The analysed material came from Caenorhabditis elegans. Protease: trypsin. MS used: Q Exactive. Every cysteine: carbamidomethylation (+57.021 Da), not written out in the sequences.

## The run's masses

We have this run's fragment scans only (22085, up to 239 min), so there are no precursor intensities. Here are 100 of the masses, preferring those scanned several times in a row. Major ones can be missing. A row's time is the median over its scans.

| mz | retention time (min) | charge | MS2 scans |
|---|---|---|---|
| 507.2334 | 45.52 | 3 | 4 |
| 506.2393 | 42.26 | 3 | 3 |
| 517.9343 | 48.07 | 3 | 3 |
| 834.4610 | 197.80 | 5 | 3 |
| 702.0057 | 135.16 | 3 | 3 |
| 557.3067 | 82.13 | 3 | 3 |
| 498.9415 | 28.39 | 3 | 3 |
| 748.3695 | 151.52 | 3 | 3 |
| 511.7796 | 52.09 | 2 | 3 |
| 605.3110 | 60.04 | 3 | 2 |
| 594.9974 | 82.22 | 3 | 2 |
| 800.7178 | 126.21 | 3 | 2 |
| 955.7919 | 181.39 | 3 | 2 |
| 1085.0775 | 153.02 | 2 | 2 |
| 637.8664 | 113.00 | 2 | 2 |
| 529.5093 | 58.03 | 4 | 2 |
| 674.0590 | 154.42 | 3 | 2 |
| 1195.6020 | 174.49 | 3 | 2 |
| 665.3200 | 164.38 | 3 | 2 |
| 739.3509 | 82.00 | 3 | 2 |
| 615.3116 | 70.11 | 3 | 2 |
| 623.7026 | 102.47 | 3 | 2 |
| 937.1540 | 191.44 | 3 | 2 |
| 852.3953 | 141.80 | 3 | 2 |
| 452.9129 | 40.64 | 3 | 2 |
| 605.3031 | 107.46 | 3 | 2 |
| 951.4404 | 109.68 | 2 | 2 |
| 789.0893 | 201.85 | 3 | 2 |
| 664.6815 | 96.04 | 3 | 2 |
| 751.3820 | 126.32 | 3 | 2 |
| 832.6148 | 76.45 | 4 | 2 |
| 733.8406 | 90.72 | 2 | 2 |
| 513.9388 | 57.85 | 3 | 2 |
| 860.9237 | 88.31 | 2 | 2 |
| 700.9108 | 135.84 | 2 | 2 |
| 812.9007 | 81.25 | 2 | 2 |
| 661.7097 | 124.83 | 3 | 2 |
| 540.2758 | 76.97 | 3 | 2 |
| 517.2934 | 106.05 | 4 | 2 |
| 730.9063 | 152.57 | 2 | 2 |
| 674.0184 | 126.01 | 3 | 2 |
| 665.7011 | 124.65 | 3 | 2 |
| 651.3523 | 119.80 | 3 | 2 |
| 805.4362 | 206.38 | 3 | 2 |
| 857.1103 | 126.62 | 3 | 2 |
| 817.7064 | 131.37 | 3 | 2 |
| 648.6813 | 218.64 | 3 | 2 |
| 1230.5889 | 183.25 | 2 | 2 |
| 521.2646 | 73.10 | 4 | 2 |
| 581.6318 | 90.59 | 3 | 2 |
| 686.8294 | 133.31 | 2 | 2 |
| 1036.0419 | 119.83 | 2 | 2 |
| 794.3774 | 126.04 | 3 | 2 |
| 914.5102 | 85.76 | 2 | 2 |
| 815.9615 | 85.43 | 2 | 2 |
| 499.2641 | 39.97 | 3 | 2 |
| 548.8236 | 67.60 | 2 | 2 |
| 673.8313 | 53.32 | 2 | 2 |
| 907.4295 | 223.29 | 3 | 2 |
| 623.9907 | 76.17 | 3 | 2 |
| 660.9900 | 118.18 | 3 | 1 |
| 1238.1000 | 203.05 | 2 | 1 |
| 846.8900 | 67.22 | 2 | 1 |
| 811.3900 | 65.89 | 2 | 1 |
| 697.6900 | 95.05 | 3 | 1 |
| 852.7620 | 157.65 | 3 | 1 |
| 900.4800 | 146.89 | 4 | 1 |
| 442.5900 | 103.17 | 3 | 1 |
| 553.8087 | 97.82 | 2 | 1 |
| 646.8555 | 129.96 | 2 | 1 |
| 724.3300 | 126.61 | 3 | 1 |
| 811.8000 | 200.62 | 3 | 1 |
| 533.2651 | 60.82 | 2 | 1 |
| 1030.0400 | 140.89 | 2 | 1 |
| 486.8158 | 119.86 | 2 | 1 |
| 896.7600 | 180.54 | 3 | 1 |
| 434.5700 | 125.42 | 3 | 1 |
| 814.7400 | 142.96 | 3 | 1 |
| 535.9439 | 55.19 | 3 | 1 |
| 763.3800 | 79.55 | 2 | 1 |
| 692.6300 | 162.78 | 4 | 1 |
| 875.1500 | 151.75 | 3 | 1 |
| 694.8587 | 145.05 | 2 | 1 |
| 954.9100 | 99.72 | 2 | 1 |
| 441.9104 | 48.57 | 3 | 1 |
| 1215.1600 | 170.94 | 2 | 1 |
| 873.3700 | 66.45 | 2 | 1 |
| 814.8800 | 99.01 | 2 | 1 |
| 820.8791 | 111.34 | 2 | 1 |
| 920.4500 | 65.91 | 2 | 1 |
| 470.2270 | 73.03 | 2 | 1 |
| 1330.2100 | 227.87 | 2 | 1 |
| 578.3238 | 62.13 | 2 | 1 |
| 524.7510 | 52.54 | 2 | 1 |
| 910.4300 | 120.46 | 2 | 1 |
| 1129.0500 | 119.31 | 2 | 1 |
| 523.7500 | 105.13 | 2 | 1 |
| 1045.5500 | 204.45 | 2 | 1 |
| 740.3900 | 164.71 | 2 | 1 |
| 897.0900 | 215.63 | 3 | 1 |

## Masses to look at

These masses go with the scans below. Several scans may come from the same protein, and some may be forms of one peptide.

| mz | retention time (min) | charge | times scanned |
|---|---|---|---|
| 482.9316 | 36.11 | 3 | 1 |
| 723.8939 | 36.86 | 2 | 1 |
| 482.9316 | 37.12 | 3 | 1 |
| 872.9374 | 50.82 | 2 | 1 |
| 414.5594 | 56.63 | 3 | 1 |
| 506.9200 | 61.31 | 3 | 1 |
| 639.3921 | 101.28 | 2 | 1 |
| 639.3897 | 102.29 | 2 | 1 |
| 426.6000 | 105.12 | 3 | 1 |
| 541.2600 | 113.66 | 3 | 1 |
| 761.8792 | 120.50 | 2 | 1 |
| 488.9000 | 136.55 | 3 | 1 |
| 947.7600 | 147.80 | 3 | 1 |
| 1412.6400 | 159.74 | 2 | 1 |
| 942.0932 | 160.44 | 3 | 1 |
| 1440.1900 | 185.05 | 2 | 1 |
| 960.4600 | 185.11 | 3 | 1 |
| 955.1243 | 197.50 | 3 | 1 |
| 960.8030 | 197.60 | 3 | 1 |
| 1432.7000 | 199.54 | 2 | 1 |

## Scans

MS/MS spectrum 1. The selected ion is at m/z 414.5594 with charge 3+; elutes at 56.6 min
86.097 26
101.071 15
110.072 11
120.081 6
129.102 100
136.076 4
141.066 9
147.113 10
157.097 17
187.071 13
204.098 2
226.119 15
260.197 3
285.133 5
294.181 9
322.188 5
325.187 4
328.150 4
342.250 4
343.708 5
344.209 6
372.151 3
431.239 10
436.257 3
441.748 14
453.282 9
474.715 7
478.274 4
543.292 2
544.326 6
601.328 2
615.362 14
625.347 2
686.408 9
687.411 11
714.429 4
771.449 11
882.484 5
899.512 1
Marked peaks:
147.113  y1 +K
294.181  y2 +F
431.239  y3 +H
544.326  y4 +L
615.362  y5 +A
714.429  y6 +V
771.449  y7 +G
899.512  y8 +Q
543.292  y10++ +GE
157.097  b2 +GV
882.484  y8-NH3
441.748  y8-NH3++
129.102  a2
187.071  int. GE
285.133  int. HF
322.188  int. ALH
372.151  int. GEQG
86.097  immonium L/I
101.071  immonium Q
110.072  immonium H
120.081  immonium F
Possible sequences: {"GVGEQGVALHFK": "99%"}
From: Peptidyl-prolyl cis-trans isomerase 1 (cyn-1, P52009)

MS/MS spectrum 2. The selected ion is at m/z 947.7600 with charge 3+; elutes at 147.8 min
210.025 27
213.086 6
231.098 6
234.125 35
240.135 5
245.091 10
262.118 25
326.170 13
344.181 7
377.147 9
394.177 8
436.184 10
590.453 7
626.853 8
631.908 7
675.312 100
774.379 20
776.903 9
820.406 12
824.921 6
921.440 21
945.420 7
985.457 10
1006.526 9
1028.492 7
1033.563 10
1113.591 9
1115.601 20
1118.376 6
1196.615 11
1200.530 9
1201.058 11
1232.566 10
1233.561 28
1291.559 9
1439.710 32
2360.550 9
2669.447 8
Marked peaks:
436.184  y3 +CEK
675.312  y6 +PAA
774.379  y7 +V
921.440  y8 +F
1232.566  y20++
262.118  b2 +NF
377.147  b3 +D
1291.559  y11-H2O
245.091  b2-NH3
234.125  a2
213.086  int. DP
231.098  int. TE
240.135  int. PAA
326.170  int. TEL-H2O
344.181  int. TEL
Possible sequences: {"NFDPFTELM[Oxidation]YEKCDIFVPAACEK isolated at M+1": "90%"}
From: Glutamate dehydrogenase (gdh-1, Q23621)

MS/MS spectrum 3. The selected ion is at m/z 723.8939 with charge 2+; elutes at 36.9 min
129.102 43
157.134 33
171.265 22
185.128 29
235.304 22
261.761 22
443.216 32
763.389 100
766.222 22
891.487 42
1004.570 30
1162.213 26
Marked peaks:
763.389  y7
891.487  y8 +K
1004.570  y9 +L
185.128  b2 +LA
443.216  b4 +EE
129.102  y1-H2O
157.134  a2
Possible sequences: {"LAEELKSNSLSQK": "90%"}
From: Glutamate dehydrogenase (gdh-1, Q23621)

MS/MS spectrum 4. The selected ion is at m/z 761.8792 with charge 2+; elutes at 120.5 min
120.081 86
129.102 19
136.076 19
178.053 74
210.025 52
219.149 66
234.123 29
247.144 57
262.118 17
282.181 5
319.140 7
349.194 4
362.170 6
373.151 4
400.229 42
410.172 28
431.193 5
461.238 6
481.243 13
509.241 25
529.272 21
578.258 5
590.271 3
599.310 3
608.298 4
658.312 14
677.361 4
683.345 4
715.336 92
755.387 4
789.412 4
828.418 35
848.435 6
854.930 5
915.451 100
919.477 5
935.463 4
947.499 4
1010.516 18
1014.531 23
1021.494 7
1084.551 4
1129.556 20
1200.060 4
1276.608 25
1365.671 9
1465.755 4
Marked peaks:
400.229  y4
529.272  y5 +E
658.312  y6 +E
715.336  y7 +G
828.418  y8 +I
915.451  y9 +S
1014.531  y10 +V
1129.556  y11 +D
1276.608  y12 +F
247.144  b2 +VF
509.241  b4 +FD
608.298  b5 +V
219.149  a2
481.243  a4
362.170  int. FDV
410.172  int. FFD
120.081  immonium F
Possible sequences: {"VFFDVSIGEEPAGR": "99%"}
From: Peptidyl-prolyl cis-trans isomerase 1 (cyn-1, P52009)

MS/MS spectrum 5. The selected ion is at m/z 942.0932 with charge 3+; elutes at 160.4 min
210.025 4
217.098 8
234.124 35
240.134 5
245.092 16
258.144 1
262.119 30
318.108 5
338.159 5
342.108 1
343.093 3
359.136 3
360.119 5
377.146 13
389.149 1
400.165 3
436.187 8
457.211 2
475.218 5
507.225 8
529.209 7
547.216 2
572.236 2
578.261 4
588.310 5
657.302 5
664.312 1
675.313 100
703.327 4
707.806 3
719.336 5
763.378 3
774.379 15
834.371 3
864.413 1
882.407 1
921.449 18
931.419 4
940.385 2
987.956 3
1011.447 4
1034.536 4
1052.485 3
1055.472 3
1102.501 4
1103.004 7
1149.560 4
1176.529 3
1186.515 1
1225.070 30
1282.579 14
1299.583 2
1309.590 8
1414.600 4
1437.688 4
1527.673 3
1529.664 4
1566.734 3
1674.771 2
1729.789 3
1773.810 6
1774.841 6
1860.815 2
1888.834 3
Marked peaks:
436.187  y3 +CEK
507.225  y4 +A
578.261  y5 +A
675.313  y6 +P
338.159  y6++
774.379  y7 +V
921.449  y8 +F
1034.536  y9 +I
1149.560  y10 +D
1309.590  y11 +C
1437.688  y12 +K
1566.734  y13 +E
1729.789  y14 +Y
1860.815  y15 +M
1102.501  y18++ +TEL
262.119  b2 +NF
377.146  b3 +D
258.144  y2-H2O
657.302  y6-H2O
245.092  b2-NH3
359.136  b3-H2O
360.119  b3-NH3
234.124  a2
240.134  int. PAA
389.149  int. CDI
400.165  int. PAAC
475.218  int. PFTE
529.209  int. PAACE
1103.004  y18++ isotope
Possible sequences: {"NFDPFTELMYEKCDIFVPAACEK": "99%"}
From: Glutamate dehydrogenase (gdh-1, Q23621)

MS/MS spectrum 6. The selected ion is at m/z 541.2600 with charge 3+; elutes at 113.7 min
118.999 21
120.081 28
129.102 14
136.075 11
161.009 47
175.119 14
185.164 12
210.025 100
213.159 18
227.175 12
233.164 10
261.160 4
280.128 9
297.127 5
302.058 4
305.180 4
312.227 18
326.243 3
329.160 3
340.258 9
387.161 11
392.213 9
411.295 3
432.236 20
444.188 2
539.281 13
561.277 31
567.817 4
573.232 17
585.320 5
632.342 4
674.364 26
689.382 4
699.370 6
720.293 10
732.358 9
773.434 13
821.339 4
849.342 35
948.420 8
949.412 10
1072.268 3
Marked peaks:
175.119  y1 +R
432.236  y3 +AW
561.277  y4 +E
674.364  y5 +I
773.434  y6 +V
387.161  b3 +RDN[Deamidated]
444.188  b4 +G
573.232  b5 +E
720.293  b6 +F
849.342  b7 +E
948.420  b8 +V
821.339  a7
120.081  immonium F
Possible sequences: {"RDN[Deamidated]GEFEVIEAWR": "98%"}
From: Glutamate dehydrogenase (gdh-1, Q23621)

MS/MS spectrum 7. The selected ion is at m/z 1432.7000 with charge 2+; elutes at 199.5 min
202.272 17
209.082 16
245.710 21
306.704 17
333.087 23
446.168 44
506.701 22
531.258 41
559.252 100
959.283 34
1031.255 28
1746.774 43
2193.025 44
Marked peaks:
2193.025  y19
333.087  b3 +GDC
446.168  b4 +L
559.252  b5 +I
531.258  a5
Possible sequences: {"GDCLIIPDMYVN[Deamidated]SGGVTVSYFEWLK": "50%", "GDCLIIPDMYVNSGGVTVSYFEWLK isolated at M+1": "10%"}
A deamidated peptide is hard to tell from a heavier isotope of the unmodified one.
From: Glutamate dehydrogenase (gdh-1, Q23621), if the peptide is right

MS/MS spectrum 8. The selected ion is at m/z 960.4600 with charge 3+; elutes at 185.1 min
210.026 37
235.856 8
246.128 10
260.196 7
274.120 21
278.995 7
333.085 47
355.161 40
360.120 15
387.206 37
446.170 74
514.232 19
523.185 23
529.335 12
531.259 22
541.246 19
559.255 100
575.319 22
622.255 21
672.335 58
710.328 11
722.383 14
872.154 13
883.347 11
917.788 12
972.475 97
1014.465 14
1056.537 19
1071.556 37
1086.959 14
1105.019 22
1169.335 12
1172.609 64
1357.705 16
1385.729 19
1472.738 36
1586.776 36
Marked peaks:
260.196  y2 +LK
575.319  y4 +EW
722.383  y5 +F
972.475  y7 +SY
1071.556  y8 +V
1172.609  y9 +T
1385.729  y12 +GGV
1472.738  y13 +S
1586.776  y14 +N
333.085  b3 +GDC
446.170  b4 +L
559.255  b5 +I
672.335  b6 +I
541.246  b5-H2O
531.259  a5
246.128  int. CL-CO
274.120  int. CL
360.120  int. PDM[Oxidation]
387.206  int. CLI
523.185  int. PDM[Oxidation]Y
622.255  int. PDM[Oxidation]YV
Possible sequences: {"GDCLIIPDM[Oxidation]YVNSGGVTVSYFEWLK": "98%"}
From: Glutamate dehydrogenase (gdh-1, Q23621)

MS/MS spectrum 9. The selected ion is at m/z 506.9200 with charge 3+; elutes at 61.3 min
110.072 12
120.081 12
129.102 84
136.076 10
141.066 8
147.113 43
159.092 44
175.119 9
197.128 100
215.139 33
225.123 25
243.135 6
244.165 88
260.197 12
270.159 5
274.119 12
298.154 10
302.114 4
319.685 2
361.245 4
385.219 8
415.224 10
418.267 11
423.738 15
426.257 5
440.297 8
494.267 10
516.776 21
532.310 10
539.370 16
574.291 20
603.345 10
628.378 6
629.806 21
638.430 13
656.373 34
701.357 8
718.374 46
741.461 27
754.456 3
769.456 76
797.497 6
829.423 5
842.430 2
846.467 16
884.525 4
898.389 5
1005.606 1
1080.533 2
Marked peaks:
147.113  y1 +K
260.197  y2 +I
361.245  y3 +T
418.267  y4 +G
532.310  y5 +N
603.345  y6 +A
718.374  y7 +D
846.467  y8 +K
423.738  y8++
516.776  y9++ +W
574.291  y10++ +D
243.135  b2 +EL
129.102  y1-H2O
415.224  y8-NH3++
629.806  y11-H2O++
225.123  b2-H2O
898.389  b7-H2O
215.139  a2
159.092  immonium W
Possible sequences: {"ELEDWKDANGTIK": "99%"}
From: Glutamate dehydrogenase (gdh-1, Q23621)

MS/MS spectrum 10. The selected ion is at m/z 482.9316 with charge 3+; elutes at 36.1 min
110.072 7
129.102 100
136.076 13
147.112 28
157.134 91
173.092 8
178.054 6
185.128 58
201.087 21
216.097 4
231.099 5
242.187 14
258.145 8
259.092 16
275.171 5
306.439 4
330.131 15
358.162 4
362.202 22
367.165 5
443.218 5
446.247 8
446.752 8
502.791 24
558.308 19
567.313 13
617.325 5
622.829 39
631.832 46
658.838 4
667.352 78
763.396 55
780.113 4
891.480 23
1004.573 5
Same neutral mass as scan 3, at another charge. The peaks in common include that scan's b2, b4, y7, y8 and y9.
Marked peaks:
147.112  y1 +K
275.171  y2 +Q
362.202  y3 +S
763.396  y7
891.480  y8 +K
446.247  y8++
1004.573  y9 +L
502.791  y9++
567.313  y10++ +E
631.832  y11++ +E
667.352  y12++ +A
185.128  b2 +LA
443.218  b4 +EE
129.102  y1-H2O
258.145  y2-NH3
173.092  y3-NH3++
558.308  y10-H2O++
622.829  y11-H2O++
658.838  y12-NH3++
157.134  a2
201.087  int. AE
216.097  int. SQ
231.099  int. EE-CO
242.187  int. LK
259.092  int. EE
330.131  int. AEE
446.752  y8++ isotope
Possible sequences: {"LAEELKSNSLSQK": "99%"}
From: Glutamate dehydrogenase (gdh-1, Q23621)

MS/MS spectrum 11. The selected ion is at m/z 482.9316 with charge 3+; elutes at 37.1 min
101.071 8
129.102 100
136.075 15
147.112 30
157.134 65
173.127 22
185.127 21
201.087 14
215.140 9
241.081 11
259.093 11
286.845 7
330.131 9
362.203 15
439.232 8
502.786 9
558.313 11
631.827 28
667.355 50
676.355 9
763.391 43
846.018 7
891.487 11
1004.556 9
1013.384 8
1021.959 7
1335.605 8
The same precursor as scan 10. Recurring here: that scan's y1, y3, y7, y8, y9, y9++, y11++ and y12++.
Marked peaks:
147.112  y1 +K
362.203  y3 +SQ
676.355  y6 +NSL
763.391  y7 +S
891.487  y8 +K
1004.556  y9 +L
502.786  y9++
631.827  y11++ +EE
667.355  y12++ +A
185.127  b2 +LA
129.102  y1-H2O
558.313  y10-H2O++
157.134  a2
201.087  int. AE
101.071  immonium Q
Possible sequences: {"LAEELKSNSLSQK": "99%"}
From: Glutamate dehydrogenase (gdh-1, Q23621)

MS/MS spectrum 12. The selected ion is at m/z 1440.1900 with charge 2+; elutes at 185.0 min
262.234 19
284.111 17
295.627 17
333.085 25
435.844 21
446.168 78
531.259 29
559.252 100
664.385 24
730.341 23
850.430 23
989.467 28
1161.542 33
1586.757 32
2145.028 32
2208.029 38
The same neutral mass as scan 8, in a different charge state and at about the same time. Shared peaks include that scan's b3, b4 and b5.
Marked peaks:
2208.029  y19
333.085  b3 +GDC
446.168  b4 +L
559.252  b5 +I
989.467  y17-H2O++
531.259  a5
Possible sequences: {"GDCLIIPDM[Oxidation]YVNSGGVTVSYFEWLK": "60%"}
From: Glutamate dehydrogenase (gdh-1, Q23621), if the peptide is right

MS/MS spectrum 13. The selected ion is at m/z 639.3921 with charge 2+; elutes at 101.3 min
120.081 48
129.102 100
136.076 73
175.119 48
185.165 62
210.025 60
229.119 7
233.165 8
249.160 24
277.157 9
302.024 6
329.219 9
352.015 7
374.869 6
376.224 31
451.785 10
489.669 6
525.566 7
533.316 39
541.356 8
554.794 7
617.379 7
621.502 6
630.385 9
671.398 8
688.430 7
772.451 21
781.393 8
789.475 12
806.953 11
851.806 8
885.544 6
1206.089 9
Marked peaks:
175.119  y1 +R
541.356  y4 +PIR
688.430  y5 +F
789.475  y6 +T
451.785  y7++ +I
533.316  y8++ +Y
376.224  b3 +VLY
671.398  y5-NH3
772.451  y6-NH3
885.544  y7-NH3
185.165  a2
630.385  precursor-H2O++
249.160  int. LY-CO
277.157  int. LY
120.081  immonium F
136.076  immonium Y
Possible sequences: {"VLYITFPIRR": "99%"}
From: Glutamate dehydrogenase (gdh-1, Q23621)

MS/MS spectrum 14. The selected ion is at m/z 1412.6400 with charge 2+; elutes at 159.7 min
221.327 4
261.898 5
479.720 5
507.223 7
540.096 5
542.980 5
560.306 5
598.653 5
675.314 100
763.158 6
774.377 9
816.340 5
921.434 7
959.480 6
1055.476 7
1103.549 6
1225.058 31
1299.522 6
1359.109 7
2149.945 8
Same neutral mass as scan 5, in a different charge state. Recurring here: scan 5's y4, y6, y7 and y8.
Marked peaks:
507.223  y4
675.314  y6 +PA
774.377  y7 +V
921.434  y8 +F
2149.945  b17
Possible sequences: {"NFDPFTELMYEKCDIFVPAACEK": "60%"}
From: Glutamate dehydrogenase (gdh-1, Q23621), if the peptide is right

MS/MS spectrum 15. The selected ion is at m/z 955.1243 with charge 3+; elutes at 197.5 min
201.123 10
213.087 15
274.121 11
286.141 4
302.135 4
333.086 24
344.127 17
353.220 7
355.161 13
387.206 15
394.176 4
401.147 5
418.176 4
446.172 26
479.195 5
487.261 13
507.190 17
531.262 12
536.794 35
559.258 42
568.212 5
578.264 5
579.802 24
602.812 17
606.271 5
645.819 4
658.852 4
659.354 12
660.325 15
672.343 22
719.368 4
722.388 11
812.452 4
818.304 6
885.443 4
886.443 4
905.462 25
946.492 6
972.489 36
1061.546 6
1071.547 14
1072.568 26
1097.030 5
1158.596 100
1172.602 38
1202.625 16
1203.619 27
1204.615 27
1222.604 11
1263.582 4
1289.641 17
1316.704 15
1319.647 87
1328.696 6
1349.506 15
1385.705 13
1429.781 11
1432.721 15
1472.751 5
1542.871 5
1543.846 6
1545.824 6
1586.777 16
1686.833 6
Against scan 8, this peptide measures about 16.01 Da lighter. Recurring here: scan 8's b6, y5, y7, y8, y9, y12, y13 and y14.
Marked peaks:
722.388  y5
885.443  y6 +Y
972.489  y7 +S
1071.547  y8 +V
1172.602  y9 +T
1328.696  y11 +GV
1385.705  y12 +G
1472.751  y13 +S
1586.777  y14 +N
333.086  b3 +GDC
446.172  b4 +L
559.258  b5 +I
672.343  b6 +I
418.176  a4
531.262  a5
344.127  int. PDM
387.206  int. CLI
507.190  int. PDMY
886.443  y6 isotope
Possible sequences: {"GDCLIIPDMYVNSGGVTVSYFEWLK": "99%"}
From: Glutamate dehydrogenase (gdh-1, Q23621)

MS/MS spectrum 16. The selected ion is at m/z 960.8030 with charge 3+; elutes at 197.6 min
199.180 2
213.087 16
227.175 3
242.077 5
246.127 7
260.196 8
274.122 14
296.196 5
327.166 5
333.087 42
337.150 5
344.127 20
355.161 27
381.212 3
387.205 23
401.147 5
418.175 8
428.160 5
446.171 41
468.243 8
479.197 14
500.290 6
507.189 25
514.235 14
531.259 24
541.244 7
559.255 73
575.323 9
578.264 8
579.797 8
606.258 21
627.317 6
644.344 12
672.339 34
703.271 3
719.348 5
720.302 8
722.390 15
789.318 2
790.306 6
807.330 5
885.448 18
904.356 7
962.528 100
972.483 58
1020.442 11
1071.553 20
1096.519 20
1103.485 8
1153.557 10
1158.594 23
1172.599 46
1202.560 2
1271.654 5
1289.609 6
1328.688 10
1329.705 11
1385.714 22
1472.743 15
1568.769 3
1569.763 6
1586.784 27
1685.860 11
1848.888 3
Marked peaks:
260.196  y2 +LK
575.323  y4 +EW
722.390  y5 +F
885.448  y6 +Y
972.483  y7 +S
1071.553  y8 +V
1172.599  y9 +T
1328.688  y11 +GV
1385.714  y12 +G
1472.743  y13 +S
1586.784  y14 +N
1685.860  y15 +V
333.087  b3 +GDC
446.171  b4 +L
559.255  b5 +I
672.339  b6 +I
1568.769  y14-H2O
1569.763  y14-NH3
428.160  b4-H2O
541.244  b5-H2O
418.175  a4
531.259  a5
644.344  a6
199.180  int. LI-CO
213.087  int. PD
227.175  int. LI
246.127  int. CL-CO
274.122  int. CL
387.205  int. CLI
500.290  int. CLII
Possible sequences: {"GDCLIIPDM[Oxidation]YVNSGGVTVSYFEWLK isolated at M+1": "98%"}
From: Glutamate dehydrogenase (gdh-1, Q23621)

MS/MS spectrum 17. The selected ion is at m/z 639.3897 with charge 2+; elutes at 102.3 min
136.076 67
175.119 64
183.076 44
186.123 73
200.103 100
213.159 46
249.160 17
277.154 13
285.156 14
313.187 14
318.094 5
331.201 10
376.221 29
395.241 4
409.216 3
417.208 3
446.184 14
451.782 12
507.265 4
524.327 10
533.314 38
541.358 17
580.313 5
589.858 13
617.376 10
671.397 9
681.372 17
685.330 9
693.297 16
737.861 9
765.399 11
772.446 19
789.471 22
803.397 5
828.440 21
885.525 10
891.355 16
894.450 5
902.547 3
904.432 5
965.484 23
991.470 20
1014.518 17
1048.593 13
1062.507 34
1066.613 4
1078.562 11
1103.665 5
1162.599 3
Same precursor as scan 13. Shared peaks include scan 13's b3, y1, y4, y6, y7++ and y8++.
Marked peaks:
175.119  y1 +R
541.358  y4 +PIR
789.471  y6 +TF
395.241  y6++
902.547  y7 +I
451.782  y7++
533.314  y8++ +Y
589.858  y9++ +L
213.159  b2 +VL
376.221  b3 +Y
1103.665  b9
524.327  y4-NH3
671.397  y5-NH3
772.446  y6-NH3
885.525  y7-NH3
1048.593  y8-NH3
249.160  int. LY-CO
277.154  int. LY
136.076  immonium Y
Possible sequences: {"VLYITFPIRR": "99%"}
From: Glutamate dehydrogenase (gdh-1, Q23621)

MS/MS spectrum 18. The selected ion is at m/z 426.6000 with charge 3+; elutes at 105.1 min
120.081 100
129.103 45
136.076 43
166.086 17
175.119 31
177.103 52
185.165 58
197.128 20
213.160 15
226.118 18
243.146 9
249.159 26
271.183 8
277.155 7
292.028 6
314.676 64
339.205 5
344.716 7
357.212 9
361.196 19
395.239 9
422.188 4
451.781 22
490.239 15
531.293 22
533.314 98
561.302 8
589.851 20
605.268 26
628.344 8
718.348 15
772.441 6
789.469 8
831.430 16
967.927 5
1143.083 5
Same neutral mass as scan 13, in a different charge state, but 4 min later. Recurring here: that scan's y1, y6, y7++ and y8++.
Marked peaks:
175.119  y1 +R
271.183  y4++ +PIR
344.716  y5++ +F
789.469  y6 +T
395.239  y6++
451.781  y7++ +I
533.314  y8++ +Y
589.851  y9++ +L
213.160  b2 +VL
772.441  y6-NH3
185.165  a2
249.159  int. LY-CO
277.155  int. LY
120.081  immonium F
136.076  immonium Y
Possible sequences: {"VLYITFPIRR": "90%"}
From: Glutamate dehydrogenase (gdh-1, Q23621)

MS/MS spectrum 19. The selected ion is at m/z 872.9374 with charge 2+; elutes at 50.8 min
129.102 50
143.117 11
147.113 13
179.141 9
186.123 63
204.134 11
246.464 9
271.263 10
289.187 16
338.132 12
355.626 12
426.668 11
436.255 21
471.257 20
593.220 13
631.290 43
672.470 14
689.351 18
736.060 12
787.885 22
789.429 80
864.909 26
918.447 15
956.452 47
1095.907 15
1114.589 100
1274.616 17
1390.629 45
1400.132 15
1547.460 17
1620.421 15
Marked peaks:
147.113  y1 +K
289.187  y3 +AA
436.255  y4 +F
789.429  y8
1114.589  y11 +PVE
1274.616  y12 +C
787.885  y15++ +GKD
471.257  b5
631.290  b6 +C
956.452  b9 +PVE
129.102  y1-H2O
143.117  a2
186.123  int. GK
Possible sequences: {"AVGKDCPVEPNAAFAAK": "90%"}
From: Glutamate dehydrogenase (gdh-1, Q23621)

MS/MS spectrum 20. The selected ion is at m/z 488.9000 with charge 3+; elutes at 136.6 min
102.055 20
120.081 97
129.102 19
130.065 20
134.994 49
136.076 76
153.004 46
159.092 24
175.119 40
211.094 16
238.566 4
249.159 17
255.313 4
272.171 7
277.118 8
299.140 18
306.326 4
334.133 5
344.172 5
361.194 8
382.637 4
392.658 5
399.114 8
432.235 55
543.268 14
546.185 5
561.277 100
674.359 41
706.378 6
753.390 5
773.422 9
Against scan 6, the neutral mass is about 157.08 Da lighter. The peaks in common include scan 6's y1, y3, y4, y5 and y6.
Marked peaks:
175.119  y1 +R
361.194  y2 +W
432.235  y3 +A
561.277  y4 +E
674.359  y5 +I
773.422  y6 +V
344.172  y2-NH3
543.268  y4-H2O
399.114  b4-NH3
546.185  b5-NH3
277.118  int. EF
102.055  immonium E
120.081  immonium F
159.092  immonium W
Possible sequences: {"DNGEFEVIEAWR": "90%"}
From: Glutamate dehydrogenase (gdh-1, Q23621)

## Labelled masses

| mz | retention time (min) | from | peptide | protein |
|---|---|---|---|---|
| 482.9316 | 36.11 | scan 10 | LAEELKSNSLSQK | gdh-1 |
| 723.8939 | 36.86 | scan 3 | LAEELKSNSLSQK | gdh-1 |
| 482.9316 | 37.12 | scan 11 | LAEELKSNSLSQK | gdh-1 |
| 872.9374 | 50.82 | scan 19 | AVGKDCPVEPNAAFAAK | gdh-1 |
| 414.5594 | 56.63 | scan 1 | GVGEQGVALHFK | cyn-1 |
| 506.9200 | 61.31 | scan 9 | ELEDWKDANGTIK | gdh-1 |
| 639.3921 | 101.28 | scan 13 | VLYITFPIRR | gdh-1 |
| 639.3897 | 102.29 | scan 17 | VLYITFPIRR | gdh-1 |
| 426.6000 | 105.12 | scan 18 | VLYITFPIRR | gdh-1 |
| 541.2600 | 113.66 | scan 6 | RDN[Deamidated]GEFEVIEAWR | gdh-1 |
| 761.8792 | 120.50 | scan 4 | VFFDVSIGEEPAGR | cyn-1 |
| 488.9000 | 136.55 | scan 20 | DNGEFEVIEAWR | gdh-1 |
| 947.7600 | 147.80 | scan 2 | NFDPFTELM[Oxidation]YEKCDIFVPAACEK isolated at M+1 | gdh-1 |
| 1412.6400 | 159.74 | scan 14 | NFDPFTELMYEKCDIFVPAACEK (uncertain) | gdh-1, if the peptide is right |
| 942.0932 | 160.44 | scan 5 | NFDPFTELMYEKCDIFVPAACEK | gdh-1 |
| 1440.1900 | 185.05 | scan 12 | GDCLIIPDM[Oxidation]YVNSGGVTVSYFEWLK (uncertain) | gdh-1, if the peptide is right |
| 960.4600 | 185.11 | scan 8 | GDCLIIPDM[Oxidation]YVNSGGVTVSYFEWLK | gdh-1 |
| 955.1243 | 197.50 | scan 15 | GDCLIIPDMYVNSGGVTVSYFEWLK | gdh-1 |
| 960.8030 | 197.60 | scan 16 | GDCLIIPDM[Oxidation]YVNSGGVTVSYFEWLK isolated at M+1 | gdh-1 |
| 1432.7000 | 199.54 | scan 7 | GDCLIIPDMYVN[Deamidated]SGGVTVSYFEWLK (uncertain) | gdh-1, if the peptide is right |

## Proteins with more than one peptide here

- Scans 1 and 4: 2 peptides of Peptidyl-prolyl cis-trans isomerase 1 (cyn-1, P52009). These scans cover residues 24-37 and 63-74 of its 192 residues.
- Scans 2, 3, 5, 6, 8, 9, 10, 11, 13, 15, 16, 17, 18, 19 and 20: 8 peptides of Glutamate dehydrogenase (gdh-1, Q23621). These scans cover residues 62-74, 93-114, 325-337, 344-366, 401-425 and 458-474 of its 536 residues. Scans 7, 12 and 14 may belong here too.